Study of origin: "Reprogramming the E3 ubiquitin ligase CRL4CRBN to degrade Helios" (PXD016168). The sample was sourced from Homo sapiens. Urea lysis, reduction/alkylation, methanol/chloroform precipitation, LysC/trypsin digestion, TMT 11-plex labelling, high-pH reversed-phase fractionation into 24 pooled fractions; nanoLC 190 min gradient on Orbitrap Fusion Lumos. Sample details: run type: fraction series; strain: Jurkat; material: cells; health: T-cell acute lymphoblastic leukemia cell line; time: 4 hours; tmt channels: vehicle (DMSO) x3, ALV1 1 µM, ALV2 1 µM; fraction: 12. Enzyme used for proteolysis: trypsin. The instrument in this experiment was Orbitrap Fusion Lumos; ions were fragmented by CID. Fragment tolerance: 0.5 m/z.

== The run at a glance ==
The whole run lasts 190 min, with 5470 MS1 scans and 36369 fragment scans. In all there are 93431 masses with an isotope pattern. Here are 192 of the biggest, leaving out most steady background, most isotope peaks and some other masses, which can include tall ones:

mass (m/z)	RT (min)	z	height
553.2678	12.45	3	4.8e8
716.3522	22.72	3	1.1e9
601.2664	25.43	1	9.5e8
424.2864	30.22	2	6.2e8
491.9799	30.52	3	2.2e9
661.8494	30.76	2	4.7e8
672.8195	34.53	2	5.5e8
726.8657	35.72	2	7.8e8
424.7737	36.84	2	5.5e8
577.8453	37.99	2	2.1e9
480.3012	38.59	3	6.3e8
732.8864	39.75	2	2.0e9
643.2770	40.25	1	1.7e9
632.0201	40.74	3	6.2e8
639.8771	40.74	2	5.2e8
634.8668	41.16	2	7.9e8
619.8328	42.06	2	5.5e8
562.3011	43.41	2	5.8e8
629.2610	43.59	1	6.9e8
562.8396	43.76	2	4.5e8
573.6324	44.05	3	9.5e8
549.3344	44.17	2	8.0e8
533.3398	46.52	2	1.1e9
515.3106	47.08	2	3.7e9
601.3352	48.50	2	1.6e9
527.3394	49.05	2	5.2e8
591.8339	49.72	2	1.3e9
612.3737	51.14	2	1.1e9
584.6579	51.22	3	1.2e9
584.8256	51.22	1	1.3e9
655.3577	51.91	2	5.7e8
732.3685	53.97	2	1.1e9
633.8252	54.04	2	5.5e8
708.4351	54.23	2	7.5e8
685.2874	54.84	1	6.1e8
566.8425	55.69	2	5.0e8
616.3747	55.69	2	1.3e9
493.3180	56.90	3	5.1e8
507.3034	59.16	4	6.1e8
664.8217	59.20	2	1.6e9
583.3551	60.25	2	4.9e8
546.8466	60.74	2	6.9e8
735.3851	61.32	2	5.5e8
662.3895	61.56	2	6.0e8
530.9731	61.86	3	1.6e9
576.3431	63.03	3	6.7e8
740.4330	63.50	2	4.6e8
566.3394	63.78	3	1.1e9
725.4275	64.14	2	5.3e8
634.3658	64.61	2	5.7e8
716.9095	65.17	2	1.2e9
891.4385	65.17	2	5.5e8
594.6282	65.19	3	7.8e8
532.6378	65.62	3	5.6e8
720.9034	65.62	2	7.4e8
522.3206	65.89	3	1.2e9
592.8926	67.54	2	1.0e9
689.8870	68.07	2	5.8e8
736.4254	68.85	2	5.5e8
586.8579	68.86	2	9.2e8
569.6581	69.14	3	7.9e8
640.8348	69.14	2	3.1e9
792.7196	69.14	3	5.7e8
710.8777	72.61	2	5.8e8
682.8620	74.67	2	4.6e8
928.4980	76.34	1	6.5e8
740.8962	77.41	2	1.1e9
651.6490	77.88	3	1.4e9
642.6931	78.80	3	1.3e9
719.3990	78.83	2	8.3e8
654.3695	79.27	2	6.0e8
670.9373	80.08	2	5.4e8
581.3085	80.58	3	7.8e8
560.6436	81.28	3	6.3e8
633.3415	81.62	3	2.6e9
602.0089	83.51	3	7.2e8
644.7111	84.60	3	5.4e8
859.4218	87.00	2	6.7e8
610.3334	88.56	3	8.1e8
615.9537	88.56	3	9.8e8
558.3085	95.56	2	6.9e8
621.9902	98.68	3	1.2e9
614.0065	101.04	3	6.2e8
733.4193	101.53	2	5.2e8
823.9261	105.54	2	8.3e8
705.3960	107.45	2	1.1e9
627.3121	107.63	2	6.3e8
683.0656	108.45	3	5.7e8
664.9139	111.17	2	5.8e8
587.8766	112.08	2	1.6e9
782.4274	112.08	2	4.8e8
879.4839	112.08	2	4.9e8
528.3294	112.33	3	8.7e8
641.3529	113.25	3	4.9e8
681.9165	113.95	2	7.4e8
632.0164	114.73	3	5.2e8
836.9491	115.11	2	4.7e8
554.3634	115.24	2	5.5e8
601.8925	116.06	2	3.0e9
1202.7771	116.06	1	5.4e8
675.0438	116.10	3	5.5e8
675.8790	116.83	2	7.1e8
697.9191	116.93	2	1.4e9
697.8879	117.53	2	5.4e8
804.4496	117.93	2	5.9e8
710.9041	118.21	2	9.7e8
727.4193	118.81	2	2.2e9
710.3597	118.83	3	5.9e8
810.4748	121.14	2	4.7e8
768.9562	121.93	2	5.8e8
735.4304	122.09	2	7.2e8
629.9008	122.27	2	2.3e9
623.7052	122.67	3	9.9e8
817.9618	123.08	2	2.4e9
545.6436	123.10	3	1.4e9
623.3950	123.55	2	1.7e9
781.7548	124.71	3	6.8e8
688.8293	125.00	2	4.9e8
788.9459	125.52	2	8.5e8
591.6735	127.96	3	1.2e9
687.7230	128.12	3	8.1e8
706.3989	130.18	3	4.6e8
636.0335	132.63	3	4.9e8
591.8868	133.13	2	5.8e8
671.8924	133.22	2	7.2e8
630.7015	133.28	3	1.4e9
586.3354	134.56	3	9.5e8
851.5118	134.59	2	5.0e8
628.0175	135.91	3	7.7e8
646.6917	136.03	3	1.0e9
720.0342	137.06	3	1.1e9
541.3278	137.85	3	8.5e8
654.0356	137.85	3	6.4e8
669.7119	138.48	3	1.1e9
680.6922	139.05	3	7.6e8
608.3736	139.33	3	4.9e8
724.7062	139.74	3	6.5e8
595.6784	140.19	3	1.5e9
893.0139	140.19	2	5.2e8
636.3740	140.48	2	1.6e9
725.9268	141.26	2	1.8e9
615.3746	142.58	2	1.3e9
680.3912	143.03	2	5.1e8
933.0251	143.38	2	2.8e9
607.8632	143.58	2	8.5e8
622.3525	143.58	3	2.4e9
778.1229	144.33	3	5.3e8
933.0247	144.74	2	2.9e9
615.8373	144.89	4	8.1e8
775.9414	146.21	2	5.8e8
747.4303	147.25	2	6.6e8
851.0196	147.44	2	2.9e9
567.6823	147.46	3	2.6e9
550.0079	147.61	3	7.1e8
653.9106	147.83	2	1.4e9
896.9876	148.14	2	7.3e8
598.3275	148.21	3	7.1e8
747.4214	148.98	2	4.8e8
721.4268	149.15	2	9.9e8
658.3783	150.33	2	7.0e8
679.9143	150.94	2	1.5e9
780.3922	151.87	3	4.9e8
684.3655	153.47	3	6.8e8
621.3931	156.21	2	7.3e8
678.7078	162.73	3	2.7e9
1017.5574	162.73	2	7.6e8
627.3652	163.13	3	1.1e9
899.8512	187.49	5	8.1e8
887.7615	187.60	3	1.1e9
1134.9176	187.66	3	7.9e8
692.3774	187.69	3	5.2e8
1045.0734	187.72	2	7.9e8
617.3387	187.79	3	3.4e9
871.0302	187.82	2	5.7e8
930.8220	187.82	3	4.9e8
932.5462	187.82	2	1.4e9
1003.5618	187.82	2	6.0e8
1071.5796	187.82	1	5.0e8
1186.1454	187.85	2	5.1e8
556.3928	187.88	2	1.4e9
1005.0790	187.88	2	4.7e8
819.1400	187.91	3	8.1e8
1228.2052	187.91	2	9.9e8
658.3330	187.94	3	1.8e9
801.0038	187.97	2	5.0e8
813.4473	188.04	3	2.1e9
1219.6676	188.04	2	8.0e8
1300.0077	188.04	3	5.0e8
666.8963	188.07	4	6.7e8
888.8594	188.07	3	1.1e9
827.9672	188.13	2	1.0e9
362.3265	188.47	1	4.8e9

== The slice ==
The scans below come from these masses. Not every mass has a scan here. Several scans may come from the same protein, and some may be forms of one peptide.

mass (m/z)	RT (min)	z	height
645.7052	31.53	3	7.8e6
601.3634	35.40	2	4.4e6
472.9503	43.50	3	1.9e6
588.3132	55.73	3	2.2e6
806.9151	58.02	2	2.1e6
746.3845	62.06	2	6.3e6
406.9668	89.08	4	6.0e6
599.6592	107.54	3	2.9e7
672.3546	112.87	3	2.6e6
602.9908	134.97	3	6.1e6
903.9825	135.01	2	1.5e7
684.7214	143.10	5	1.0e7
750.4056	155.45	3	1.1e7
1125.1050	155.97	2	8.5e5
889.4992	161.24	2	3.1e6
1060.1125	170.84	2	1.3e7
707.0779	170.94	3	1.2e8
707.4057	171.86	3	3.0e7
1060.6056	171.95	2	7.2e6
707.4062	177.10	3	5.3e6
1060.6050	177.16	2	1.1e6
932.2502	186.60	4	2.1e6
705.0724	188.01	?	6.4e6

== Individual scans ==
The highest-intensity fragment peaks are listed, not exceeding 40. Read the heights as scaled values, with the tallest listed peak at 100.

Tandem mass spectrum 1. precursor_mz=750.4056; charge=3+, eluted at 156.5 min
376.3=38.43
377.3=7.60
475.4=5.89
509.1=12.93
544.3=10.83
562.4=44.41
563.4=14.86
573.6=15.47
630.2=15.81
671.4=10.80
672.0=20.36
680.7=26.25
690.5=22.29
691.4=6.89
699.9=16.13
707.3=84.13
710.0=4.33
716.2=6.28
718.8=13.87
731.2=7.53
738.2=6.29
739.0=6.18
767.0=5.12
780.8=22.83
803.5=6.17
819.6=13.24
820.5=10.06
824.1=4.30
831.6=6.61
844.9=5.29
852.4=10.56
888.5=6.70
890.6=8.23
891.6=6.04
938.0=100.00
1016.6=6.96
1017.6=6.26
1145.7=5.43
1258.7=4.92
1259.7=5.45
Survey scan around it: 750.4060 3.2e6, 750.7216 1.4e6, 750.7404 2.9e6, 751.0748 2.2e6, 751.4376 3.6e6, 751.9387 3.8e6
What it could be: {"(+229.16)-NTVC(+57.02)VNVELTAEQWK(+229.16)": "very strong"}
Annotation: 707.3: b11-18^2 | 562.4: y2 | 376.3: y1 | 680.7: b10^2 | 780.8: b12^2 | 690.5: y3 | 630.2: b9^2 | 573.6: b8^2 | 563.4: y2+i | 819.6: y4 | 509.1: b7^2 | 671.4: b10-18^2 | 890.6: y5 | 377.3: y1+i | 1016.6: b7 | 691.4: y3+i | 716.2: b11^2 | 803.5: b5 | 891.6: y5+i | 1145.7: b8 | 1258.7: b9

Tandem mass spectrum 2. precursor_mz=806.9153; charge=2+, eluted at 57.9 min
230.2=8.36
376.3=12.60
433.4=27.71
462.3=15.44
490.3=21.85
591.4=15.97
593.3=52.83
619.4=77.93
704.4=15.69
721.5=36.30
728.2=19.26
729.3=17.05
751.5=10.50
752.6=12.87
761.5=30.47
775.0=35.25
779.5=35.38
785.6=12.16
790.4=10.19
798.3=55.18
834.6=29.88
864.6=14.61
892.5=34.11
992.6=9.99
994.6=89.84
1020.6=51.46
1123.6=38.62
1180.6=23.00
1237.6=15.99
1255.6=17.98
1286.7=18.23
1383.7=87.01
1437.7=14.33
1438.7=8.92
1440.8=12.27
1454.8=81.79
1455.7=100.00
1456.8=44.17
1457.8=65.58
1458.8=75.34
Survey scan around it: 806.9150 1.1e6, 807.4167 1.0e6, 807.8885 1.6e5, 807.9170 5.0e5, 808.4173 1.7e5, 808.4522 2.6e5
What it could be: {"(+229.16)-PYEC(+57.02)LQC(+57.02)GK(+229.16)": "weak", "(+229.16)-PYEC(+57.02)IQC(+57.02)GK(+229.16)": "weak"}
Annotation for the first candidate: 994.6: y6 | 619.4: b3 | 798.3: parent-18^2 | 593.3: y3 | 1020.6: b6 | 1123.6: y7 | 721.5: y4 | 779.5: b4 | 892.5: b5 | 761.5: b4-18 | 834.6: y5 | 433.4: y2 | 1180.6: b7 | 490.3: b2 | 1286.7: y8 | 1237.6: b8 | 591.4: a3 | 704.4: y4-17 | 462.3: a2 | 376.3: y1 | 751.5: a4 | 992.6: a6

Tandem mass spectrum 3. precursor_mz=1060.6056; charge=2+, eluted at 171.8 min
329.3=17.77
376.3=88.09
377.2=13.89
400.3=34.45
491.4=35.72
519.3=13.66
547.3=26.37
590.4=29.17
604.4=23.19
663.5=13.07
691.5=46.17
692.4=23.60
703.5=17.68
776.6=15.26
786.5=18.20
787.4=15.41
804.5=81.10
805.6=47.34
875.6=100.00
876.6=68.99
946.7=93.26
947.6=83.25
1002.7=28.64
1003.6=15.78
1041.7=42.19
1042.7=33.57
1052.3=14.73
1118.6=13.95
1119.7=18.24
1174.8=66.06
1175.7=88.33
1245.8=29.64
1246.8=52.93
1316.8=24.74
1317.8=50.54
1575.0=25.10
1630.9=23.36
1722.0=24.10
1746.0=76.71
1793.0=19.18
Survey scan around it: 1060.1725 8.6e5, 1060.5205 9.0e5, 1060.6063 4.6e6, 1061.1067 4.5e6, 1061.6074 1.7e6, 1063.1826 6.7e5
What it could be: {"(+229.16)-VAFGSLAAN(+0.98)GPTTLVDK(+229.16)": "strong"}
Annotation: 875.6: b7 | 946.7: b8 | 376.3: y1 | 804.5: y5 or b6 | 876.6: b7+i | 1174.8: y9 | 691.5: b5 | 491.4: y2 | 400.3: b2 | 1245.8: y10 | 590.4: y3 | 1002.7: y7 | 547.3: b3 | 1316.8: y11 or b12 | 692.4: b5+i | 604.4: b4 | 786.5: b6-18 | 329.3: b1 | 703.5: y4 | 1003.6: y7+i | 776.6: a6 | 1118.6: b10 | 377.2: y1+i | 519.3: a3 | 663.5: a5

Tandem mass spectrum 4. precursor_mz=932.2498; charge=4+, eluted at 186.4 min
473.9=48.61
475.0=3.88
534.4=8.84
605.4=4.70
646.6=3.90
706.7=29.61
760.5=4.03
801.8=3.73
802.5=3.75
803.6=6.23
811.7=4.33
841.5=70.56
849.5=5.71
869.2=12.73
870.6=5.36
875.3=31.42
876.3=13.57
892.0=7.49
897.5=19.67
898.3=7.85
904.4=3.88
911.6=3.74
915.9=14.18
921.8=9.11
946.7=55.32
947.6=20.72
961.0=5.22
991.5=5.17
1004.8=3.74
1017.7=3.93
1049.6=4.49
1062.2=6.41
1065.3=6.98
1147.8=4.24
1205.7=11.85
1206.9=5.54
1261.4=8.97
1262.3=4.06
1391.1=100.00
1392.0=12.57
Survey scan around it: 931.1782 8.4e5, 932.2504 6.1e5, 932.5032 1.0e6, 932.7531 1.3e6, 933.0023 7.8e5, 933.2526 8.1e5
What it could be: {"(+229.16)-FSGFGSGAGGK(+229.16)PLEGLSN(+0.98)GNNITSAPPFASAK(+229.16)": "strong"}
Annotation: 1391.1: b25^2 | 841.5: a7 | 946.7: y7 | 473.9: y7^2 | 706.7: b11^2 | 947.6: y7+i | 1205.7: y10 | 1261.4: b22^2 | 534.4: y3 | 1062.2: b18^2 | 849.5: y6 | 1206.9: y10+i | 961.0: b16^2 | 605.4: y4 | 811.7: b13^2 | 1147.8: b20^2 | 1017.7: y8 | 1004.8: b17^2

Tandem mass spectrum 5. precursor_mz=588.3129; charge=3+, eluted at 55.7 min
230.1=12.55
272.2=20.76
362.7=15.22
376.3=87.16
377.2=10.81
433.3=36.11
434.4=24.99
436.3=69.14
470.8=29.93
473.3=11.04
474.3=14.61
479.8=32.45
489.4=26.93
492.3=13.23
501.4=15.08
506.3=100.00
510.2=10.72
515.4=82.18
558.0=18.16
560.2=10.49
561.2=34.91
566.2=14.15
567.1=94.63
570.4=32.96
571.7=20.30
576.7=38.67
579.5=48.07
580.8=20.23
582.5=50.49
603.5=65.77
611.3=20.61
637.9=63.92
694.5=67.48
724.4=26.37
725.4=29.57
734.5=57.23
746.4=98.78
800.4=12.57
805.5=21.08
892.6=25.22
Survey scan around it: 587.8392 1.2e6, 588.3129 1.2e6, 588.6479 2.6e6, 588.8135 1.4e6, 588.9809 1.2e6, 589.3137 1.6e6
What it could be: {"(+229.16)-EDHLM(+15.99)SAMNIK(+229.16)": "very strong"}
Annotation: 376.3: y1 | 515.4: b7^2 | 436.3: b5^2 | 694.5: b10^2 | 603.5: y3 | 637.9: b9^2 | 734.5: y4 | 582.5: parent-18^3 | 576.7: y8^2 | 479.8: b6^2 | 470.8: b6-18^2 | 489.4: y2 | 724.4: b4 | 892.6: y6 | 805.5: y5 | 611.3: b3 | 580.8: b8^2 | 362.7: b4^2 | 474.3: b2 | 377.2: y1+i

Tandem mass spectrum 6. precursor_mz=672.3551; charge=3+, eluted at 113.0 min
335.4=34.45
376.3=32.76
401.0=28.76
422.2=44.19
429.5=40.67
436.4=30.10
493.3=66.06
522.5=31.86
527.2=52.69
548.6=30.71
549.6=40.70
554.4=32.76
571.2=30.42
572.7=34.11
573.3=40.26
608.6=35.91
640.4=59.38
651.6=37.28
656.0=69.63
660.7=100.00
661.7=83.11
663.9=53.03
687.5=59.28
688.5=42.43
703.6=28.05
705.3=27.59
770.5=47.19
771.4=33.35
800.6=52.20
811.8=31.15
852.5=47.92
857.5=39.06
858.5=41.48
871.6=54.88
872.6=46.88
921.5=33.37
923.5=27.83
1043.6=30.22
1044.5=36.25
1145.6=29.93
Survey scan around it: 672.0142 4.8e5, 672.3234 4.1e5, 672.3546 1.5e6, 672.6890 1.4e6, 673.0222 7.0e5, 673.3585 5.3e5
What it could be: {"(+229.16)-SLLSGLATGESGWSQHR": "very strong"}
Annotation: 687.5: b5 | 871.6: b7 | 527.2: y4 | 800.6: b6 | 852.5: b15^2 | 770.5: y6 | 429.5: y7^2 | 857.5: y7 | 608.6: y11^2 | 572.7: y10^2 | 522.5: y9^2 | 1043.6: y9 | 401.0: b6^2

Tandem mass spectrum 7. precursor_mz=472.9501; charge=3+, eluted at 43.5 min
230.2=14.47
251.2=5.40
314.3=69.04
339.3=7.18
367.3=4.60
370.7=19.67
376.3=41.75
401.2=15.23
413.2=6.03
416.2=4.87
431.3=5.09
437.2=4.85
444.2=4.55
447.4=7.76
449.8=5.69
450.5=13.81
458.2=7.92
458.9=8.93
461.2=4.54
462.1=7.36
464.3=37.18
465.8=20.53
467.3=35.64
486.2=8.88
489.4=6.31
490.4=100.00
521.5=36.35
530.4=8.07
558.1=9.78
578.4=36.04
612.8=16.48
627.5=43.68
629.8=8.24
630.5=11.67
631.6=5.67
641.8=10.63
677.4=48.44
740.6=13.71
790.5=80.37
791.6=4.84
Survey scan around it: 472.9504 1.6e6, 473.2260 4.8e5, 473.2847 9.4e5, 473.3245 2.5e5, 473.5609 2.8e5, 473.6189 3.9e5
What it could be: {"(+229.16)-SNFVLHNK(+229.16)": "very strong"}
Annotation: 490.4: y2 | 790.5: b5 | 314.3: y3^2 | 677.4: b4 | 627.5: y3 | 376.3: y1 | 464.3: b6^2 | 521.5: b7^2 | 578.4: b3 | 467.3: parent-18^3 | 370.7: y4^2 | 740.6: y4 | 339.3: b4^2 | 413.2: b2-18 | 431.3: b2 | 791.6: b5+i

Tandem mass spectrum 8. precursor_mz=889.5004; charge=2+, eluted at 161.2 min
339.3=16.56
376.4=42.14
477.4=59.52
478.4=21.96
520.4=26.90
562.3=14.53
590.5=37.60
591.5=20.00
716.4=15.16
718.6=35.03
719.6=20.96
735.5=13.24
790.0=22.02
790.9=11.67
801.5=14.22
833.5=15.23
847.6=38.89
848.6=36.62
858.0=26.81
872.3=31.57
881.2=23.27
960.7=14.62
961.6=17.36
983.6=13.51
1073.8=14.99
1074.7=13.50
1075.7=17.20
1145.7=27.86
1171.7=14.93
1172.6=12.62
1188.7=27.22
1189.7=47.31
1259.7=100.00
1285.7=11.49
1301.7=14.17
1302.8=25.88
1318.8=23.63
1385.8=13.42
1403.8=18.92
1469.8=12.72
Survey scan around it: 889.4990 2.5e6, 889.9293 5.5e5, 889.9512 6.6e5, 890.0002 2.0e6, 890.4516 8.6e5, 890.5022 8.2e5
What it could be: {"ISFLENNLEQLTK(+229.16)": "very strong"}
Annotation: 477.4: y2 | 376.4: y1 | 847.6: y5 | 590.5: y3 | 718.6: y4 | 1188.7: y8 | 478.4: y2+i | 719.6: y4+i | 1171.7: b10-17 | 960.7: y6 | 562.3: a5 | 801.5: b7-17 | 1301.7: b11 | 1074.7: y7 | 1385.8: b12-17 | 1172.6: b10-17+i

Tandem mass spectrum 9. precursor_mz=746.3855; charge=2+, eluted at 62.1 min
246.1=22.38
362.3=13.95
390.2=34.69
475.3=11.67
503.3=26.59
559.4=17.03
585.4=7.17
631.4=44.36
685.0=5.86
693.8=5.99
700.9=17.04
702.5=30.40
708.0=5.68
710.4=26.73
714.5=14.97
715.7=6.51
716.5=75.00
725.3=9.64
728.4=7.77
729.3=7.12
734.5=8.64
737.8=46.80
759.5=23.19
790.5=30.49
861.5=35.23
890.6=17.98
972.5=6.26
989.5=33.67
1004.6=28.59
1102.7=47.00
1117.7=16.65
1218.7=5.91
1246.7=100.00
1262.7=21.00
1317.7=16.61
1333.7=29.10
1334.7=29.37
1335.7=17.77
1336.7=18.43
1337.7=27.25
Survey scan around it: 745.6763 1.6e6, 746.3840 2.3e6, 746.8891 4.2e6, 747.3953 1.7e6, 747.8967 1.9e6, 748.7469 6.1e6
What it could be: {"(+229.16)-C(+57.02)LQAGMNLEAR": "very strong"}
Annotation: 1246.7: b9 | 1102.7: y10 | 737.8: parent-18^2 | 631.4: b3 | 861.5: y8 | 390.2: b1 | 989.5: y9 | 790.5: y7 | 702.5: b4 | 1004.6: b7 | 503.3: b2 | 759.5: b5 | 246.1: y2 | 890.6: b6 | 1117.7: b8 | 1317.7: b10 | 362.3: a1 | 475.3: a2 | 585.4: y5-17 | 972.5: y9-17 | 1218.7: a9

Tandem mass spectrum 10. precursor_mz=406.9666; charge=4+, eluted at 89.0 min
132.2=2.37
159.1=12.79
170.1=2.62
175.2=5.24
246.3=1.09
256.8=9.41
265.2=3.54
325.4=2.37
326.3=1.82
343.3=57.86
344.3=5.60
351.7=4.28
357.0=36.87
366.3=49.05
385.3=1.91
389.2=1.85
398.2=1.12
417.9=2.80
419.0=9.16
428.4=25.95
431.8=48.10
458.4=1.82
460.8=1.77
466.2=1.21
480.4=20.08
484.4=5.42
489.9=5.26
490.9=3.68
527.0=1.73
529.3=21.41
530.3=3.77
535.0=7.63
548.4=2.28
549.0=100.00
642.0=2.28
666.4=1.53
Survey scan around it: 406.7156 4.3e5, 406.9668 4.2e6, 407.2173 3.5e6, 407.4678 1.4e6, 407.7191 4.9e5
What it could be: unassigned

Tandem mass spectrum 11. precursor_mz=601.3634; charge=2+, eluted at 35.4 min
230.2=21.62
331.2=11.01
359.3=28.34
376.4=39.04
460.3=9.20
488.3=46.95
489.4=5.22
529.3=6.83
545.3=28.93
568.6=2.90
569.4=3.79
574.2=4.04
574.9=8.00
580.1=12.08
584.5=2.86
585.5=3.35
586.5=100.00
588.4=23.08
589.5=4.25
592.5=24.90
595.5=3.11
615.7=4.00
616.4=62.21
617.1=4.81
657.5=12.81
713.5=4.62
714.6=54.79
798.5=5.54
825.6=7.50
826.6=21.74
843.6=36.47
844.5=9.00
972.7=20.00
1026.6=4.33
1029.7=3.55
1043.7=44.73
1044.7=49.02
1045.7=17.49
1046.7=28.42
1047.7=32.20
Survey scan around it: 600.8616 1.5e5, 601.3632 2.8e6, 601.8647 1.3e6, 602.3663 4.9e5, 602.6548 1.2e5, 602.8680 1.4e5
What it could be: {"(+229.16)-EEGAPLK(+229.16)": "very strong"}
Annotation: 586.5: y3 | 616.4: b4 | 714.6: y5 | 488.3: b2 | 376.4: y1 | 843.6: y6 | 545.3: b3 | 359.3: b1 | 592.5: parent-18^2 | 588.4: a4 | 826.6: b6 | 657.5: y4 | 331.2: a1 | 460.3: a2 | 844.5: y6+i | 825.6: y6-18 | 798.5: a6 | 489.4: y2 | 713.5: b5 | 569.4: y3-17 | 568.6: y3-18

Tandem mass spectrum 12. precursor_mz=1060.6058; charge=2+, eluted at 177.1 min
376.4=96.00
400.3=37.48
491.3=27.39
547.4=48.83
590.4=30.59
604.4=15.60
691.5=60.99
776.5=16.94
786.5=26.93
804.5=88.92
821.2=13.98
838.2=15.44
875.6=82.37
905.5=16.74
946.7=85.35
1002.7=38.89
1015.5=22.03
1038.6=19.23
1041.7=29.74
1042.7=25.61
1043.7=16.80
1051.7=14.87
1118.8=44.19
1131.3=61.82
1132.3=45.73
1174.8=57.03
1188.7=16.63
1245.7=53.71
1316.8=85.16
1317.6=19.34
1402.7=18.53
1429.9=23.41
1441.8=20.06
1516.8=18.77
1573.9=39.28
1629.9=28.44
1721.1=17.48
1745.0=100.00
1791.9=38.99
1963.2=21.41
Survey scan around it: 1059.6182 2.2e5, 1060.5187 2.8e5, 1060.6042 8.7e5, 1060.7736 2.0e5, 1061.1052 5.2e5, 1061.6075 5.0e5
Same precursor as scan 3, but 5 min later. The peaks in common include scan 3's b8, b10, y1, y2, y3, y7, y9 and y10.
What it could be: {"(+229.16)-VAFGSLAAN(+0.98)GPTTLVDK(+229.16)": "strong"}
Annotation: 1745.0: b16 | 376.4: y1 | 804.5: y5 or b6 | 946.7: b8 | 1316.8: y11 | 875.6: b7 | 691.5: b5 | 1174.8: y9 | 1245.7: y10 | 547.4: b3 | 1118.8: b10 | 1573.9: y14 | 1791.9: y16 | 1002.7: y7 | 400.3: b2 | 590.4: y3 | 1041.7: y8-18 | 1629.9: b15 | 491.3: y2 | 786.5: b6-18 or y5-18 | 1429.9: y12 | 1317.6: y11+i | 1516.8: y13 | 1721.1: y15 | 776.5: a6 | 905.5: y6 | 604.4: b4 | 1051.7: parent-18^2

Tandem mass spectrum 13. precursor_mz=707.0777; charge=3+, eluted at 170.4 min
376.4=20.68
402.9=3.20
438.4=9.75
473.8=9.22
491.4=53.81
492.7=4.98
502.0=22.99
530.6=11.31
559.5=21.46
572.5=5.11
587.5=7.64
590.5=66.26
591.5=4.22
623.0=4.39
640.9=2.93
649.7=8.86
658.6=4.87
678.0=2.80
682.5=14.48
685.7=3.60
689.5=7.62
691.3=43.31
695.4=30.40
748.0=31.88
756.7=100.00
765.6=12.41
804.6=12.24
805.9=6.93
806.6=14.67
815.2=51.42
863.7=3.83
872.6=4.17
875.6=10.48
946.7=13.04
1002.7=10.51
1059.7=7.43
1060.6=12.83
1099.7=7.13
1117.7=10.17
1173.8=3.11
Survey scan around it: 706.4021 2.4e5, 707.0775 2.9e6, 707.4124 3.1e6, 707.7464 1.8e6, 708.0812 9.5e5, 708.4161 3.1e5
Relative to scan 3, the neutral mass is about 0.99 Da lighter. The peaks in common include scan 3's b7, b8, y1, y2, y3 and y7.
What it could be: {"(+229.16)-VAFGSLAANGPTTLVDK(+229.16)": "very strong"}
Annotation: 756.7: b14-18^2 | 590.5: y3 | 491.4: y2 | 815.2: b15^2 | 502.0: y7^2 | 559.5: b10^2 | 376.4: y1 | 946.7: b8 | 1060.6: b9 | 765.6: b14^2 | 804.6: y5 | 530.6: y8^2 | 1002.7: y7 | 875.6: b7 | 1117.7: b10 | 438.4: b7^2 | 473.8: b8^2 | 649.7: b12-18^2 or y11-18^2 | 587.5: y9^2 | 1059.7: y8 | 1099.7: b10-18 | 572.5: y3-18 | 623.0: y10^2 | 591.5: y3+i | 872.6: b16^2 | 863.7: b16-18^2 | 685.7: y4-18 | 1173.8: y9

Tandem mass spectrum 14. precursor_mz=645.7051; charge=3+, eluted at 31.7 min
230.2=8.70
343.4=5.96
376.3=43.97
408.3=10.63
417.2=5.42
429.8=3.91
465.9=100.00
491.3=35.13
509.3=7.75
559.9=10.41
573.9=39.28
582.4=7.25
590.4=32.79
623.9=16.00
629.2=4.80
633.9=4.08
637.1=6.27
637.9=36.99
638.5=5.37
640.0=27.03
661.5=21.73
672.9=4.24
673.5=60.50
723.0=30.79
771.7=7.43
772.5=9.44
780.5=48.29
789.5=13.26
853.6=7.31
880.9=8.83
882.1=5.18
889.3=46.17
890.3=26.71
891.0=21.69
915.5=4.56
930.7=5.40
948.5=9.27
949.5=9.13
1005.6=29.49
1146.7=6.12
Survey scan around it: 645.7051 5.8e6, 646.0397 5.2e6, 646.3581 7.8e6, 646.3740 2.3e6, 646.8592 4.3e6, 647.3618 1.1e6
What it could be: {"(+229.16)-K(+229.16)VEDSEQAVDK(+229.16)": "very strong"}
Annotation: 465.9: b4^2 | 673.5: b8^2 | 780.5: b10^2 | 376.3: y1 | 573.9: b6^2 | 637.9: b7^2 | 491.3: y2 | 590.4: y3 | 723.0: b9^2 | 1005.6: y7 | 640.0: parent-18^3 | 661.5: y4 | 789.5: y5 | 408.3: b3^2 | 509.3: b5^2 | 1146.7: b6 | 930.7: b4

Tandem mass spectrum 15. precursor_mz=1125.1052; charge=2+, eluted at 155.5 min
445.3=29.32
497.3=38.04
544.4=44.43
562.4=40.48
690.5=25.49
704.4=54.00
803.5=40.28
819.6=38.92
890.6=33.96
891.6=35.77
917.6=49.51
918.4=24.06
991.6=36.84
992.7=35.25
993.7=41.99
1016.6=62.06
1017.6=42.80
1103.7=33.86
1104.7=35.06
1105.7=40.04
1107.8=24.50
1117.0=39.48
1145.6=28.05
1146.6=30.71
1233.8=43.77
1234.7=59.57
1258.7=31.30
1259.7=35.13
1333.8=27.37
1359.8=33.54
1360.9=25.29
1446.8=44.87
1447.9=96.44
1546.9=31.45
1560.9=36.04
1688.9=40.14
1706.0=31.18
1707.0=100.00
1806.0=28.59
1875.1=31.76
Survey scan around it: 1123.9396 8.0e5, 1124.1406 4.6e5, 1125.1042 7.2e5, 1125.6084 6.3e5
Same neutral mass as scan 1, at another charge. Shared peaks include that scan's b5, b7, b8, b9, y2, y3, y4 and y5.
What it could be: {"(+229.16)-NTVC(+57.02)VNVELTAEQWK(+229.16)": "very strong"}
Annotation: 1016.6: b7 | 704.4: b4 | 917.6: b6 | 1446.8: y10 | 544.4: b3 | 1233.8: y8 | 1017.6: b7+i | 562.4: y2 | 803.5: b5 | 1117.0: parent-17^2 | 819.6: y4 | 991.6: y6 | 1104.7: y7 | 890.6: y5 | 1359.8: b10 | 1258.7: b9 | 1706.0: y12 | 445.3: b2 | 1145.6: b8 | 690.5: y3 | 1360.9: b10+i | 918.4: b6+i

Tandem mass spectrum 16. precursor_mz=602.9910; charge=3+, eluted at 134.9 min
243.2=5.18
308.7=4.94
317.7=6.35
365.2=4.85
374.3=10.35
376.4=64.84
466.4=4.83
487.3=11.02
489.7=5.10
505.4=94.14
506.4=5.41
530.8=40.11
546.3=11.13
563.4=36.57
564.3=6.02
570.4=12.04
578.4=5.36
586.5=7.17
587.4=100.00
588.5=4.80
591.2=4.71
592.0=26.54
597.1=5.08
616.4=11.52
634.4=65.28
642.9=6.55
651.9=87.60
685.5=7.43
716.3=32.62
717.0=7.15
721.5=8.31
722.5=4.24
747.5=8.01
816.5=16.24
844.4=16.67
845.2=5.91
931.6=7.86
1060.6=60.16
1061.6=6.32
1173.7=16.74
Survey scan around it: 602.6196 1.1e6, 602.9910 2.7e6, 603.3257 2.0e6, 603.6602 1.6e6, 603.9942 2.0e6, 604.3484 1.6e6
What it could be: {"(+229.16)-LQVDMDELEEK(+229.16)": "very strong"}
Annotation: 587.4: b8^2 | 505.4: y2 | 651.9: b9^2 | 634.4: y3 | 376.4: y1 | 1060.6: b7 | 530.8: b7^2 | 716.3: b10^2 | 1173.7: b8 | 816.5: b5 | 570.4: b3 | 616.4: y3-18 | 487.3: y6-18^2 or y2-18 | 374.3: y4^2 | 747.5: y4 | 931.6: b6 | 685.5: b4 | 642.9: b9-18^2 | 317.7: y3^2 | 1061.6: b7+i | 506.4: y2+i | 578.4: b8-18^2 | 597.1: parent-18^3 | 466.4: b6^2

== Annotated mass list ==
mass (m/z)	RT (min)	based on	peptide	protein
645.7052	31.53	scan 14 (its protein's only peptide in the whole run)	(+229.16)-K(+229.16)VEDSEQAVDK(+229.16)	ABRAXAS1 (rests on one peptide)
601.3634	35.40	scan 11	(+229.16)-EEGAPLK(+229.16)	PHC2
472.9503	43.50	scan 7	(+229.16)-SNFVLHNK(+229.16)	ZNF460
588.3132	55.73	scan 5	(+229.16)-EDHLM(+15.99)SAMNIK(+229.16)	PHC2 (or a close relative)
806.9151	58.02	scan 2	(+229.16)-PYEC(+57.02)LQC(+57.02)GK(+229.16) (I or L uncertain)	ZNF460 (or a close relative)
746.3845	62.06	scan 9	(+229.16)-C(+57.02)LQAGMNLEAR	NR3C1
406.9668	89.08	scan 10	unlabelled	-
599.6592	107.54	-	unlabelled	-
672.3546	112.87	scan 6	(+229.16)-SLLSGLATGESGWSQHR	WDR91
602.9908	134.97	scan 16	(+229.16)-LQVDMDELEEK(+229.16)	TMF1
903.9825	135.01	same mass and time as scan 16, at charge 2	(+229.16)-LQVDMDELEEK(+229.16)	TMF1
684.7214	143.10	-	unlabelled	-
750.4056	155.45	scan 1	(+229.16)-NTVC(+57.02)VNVELTAEQWK(+229.16)	KIF5B
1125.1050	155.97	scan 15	(+229.16)-NTVC(+57.02)VNVELTAEQWK(+229.16)	KIF5B
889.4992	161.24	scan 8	ISFLENNLEQLTK(+229.16)	KIF5B (or a close relative)
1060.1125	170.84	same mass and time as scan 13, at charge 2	(+229.16)-VAFGSLAANGPTTLVDK(+229.16)	NUP50
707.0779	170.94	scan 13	(+229.16)-VAFGSLAANGPTTLVDK(+229.16)	NUP50
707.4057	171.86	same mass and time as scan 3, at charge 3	(+229.16)-VAFGSLAAN(+0.98)GPTTLVDK(+229.16)	NUP50
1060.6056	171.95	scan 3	(+229.16)-VAFGSLAAN(+0.98)GPTTLVDK(+229.16)	NUP50
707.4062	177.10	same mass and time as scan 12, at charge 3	(+229.16)-VAFGSLAAN(+0.98)GPTTLVDK(+229.16)	NUP50
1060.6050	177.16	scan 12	(+229.16)-VAFGSLAAN(+0.98)GPTTLVDK(+229.16)	NUP50
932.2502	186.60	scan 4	(+229.16)-FSGFGSGAGGK(+229.16)PLEGLSN(+0.98)GNNITSAPPFASAK(+229.16)	NUP50
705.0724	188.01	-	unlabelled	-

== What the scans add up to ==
- Scans 1, 8 and 15: 2 peptides of Kinesin-1 heavy chain (KIF5B, P33176). These scans cover residues 327-341 and 832-844 of its 963 residues. 1 of the peptides could also come from a close relative.
- Scans 2 and 7: 2 peptides of Zinc finger protein 460 (ZNF460, Q14592). These scans cover residues 293-300 and 419-427 of its 562 residues. 1 of the peptides could also come from a close relative.
- Scans 3, 4, 12 and 13: 2 peptides of Nuclear pore complex protein Nup50 (NUP50, Q9UKX7). These scans cover residues 73-104 and 111-127 of its 468 residues.
- Scans 5 and 11: 2 peptides of Polyhomeotic-like protein 2 (PHC2, Q8IXK0). These scans cover residues 633-639 and 831-841 of its 858 residues. 1 of the peptides could also come from a close relative.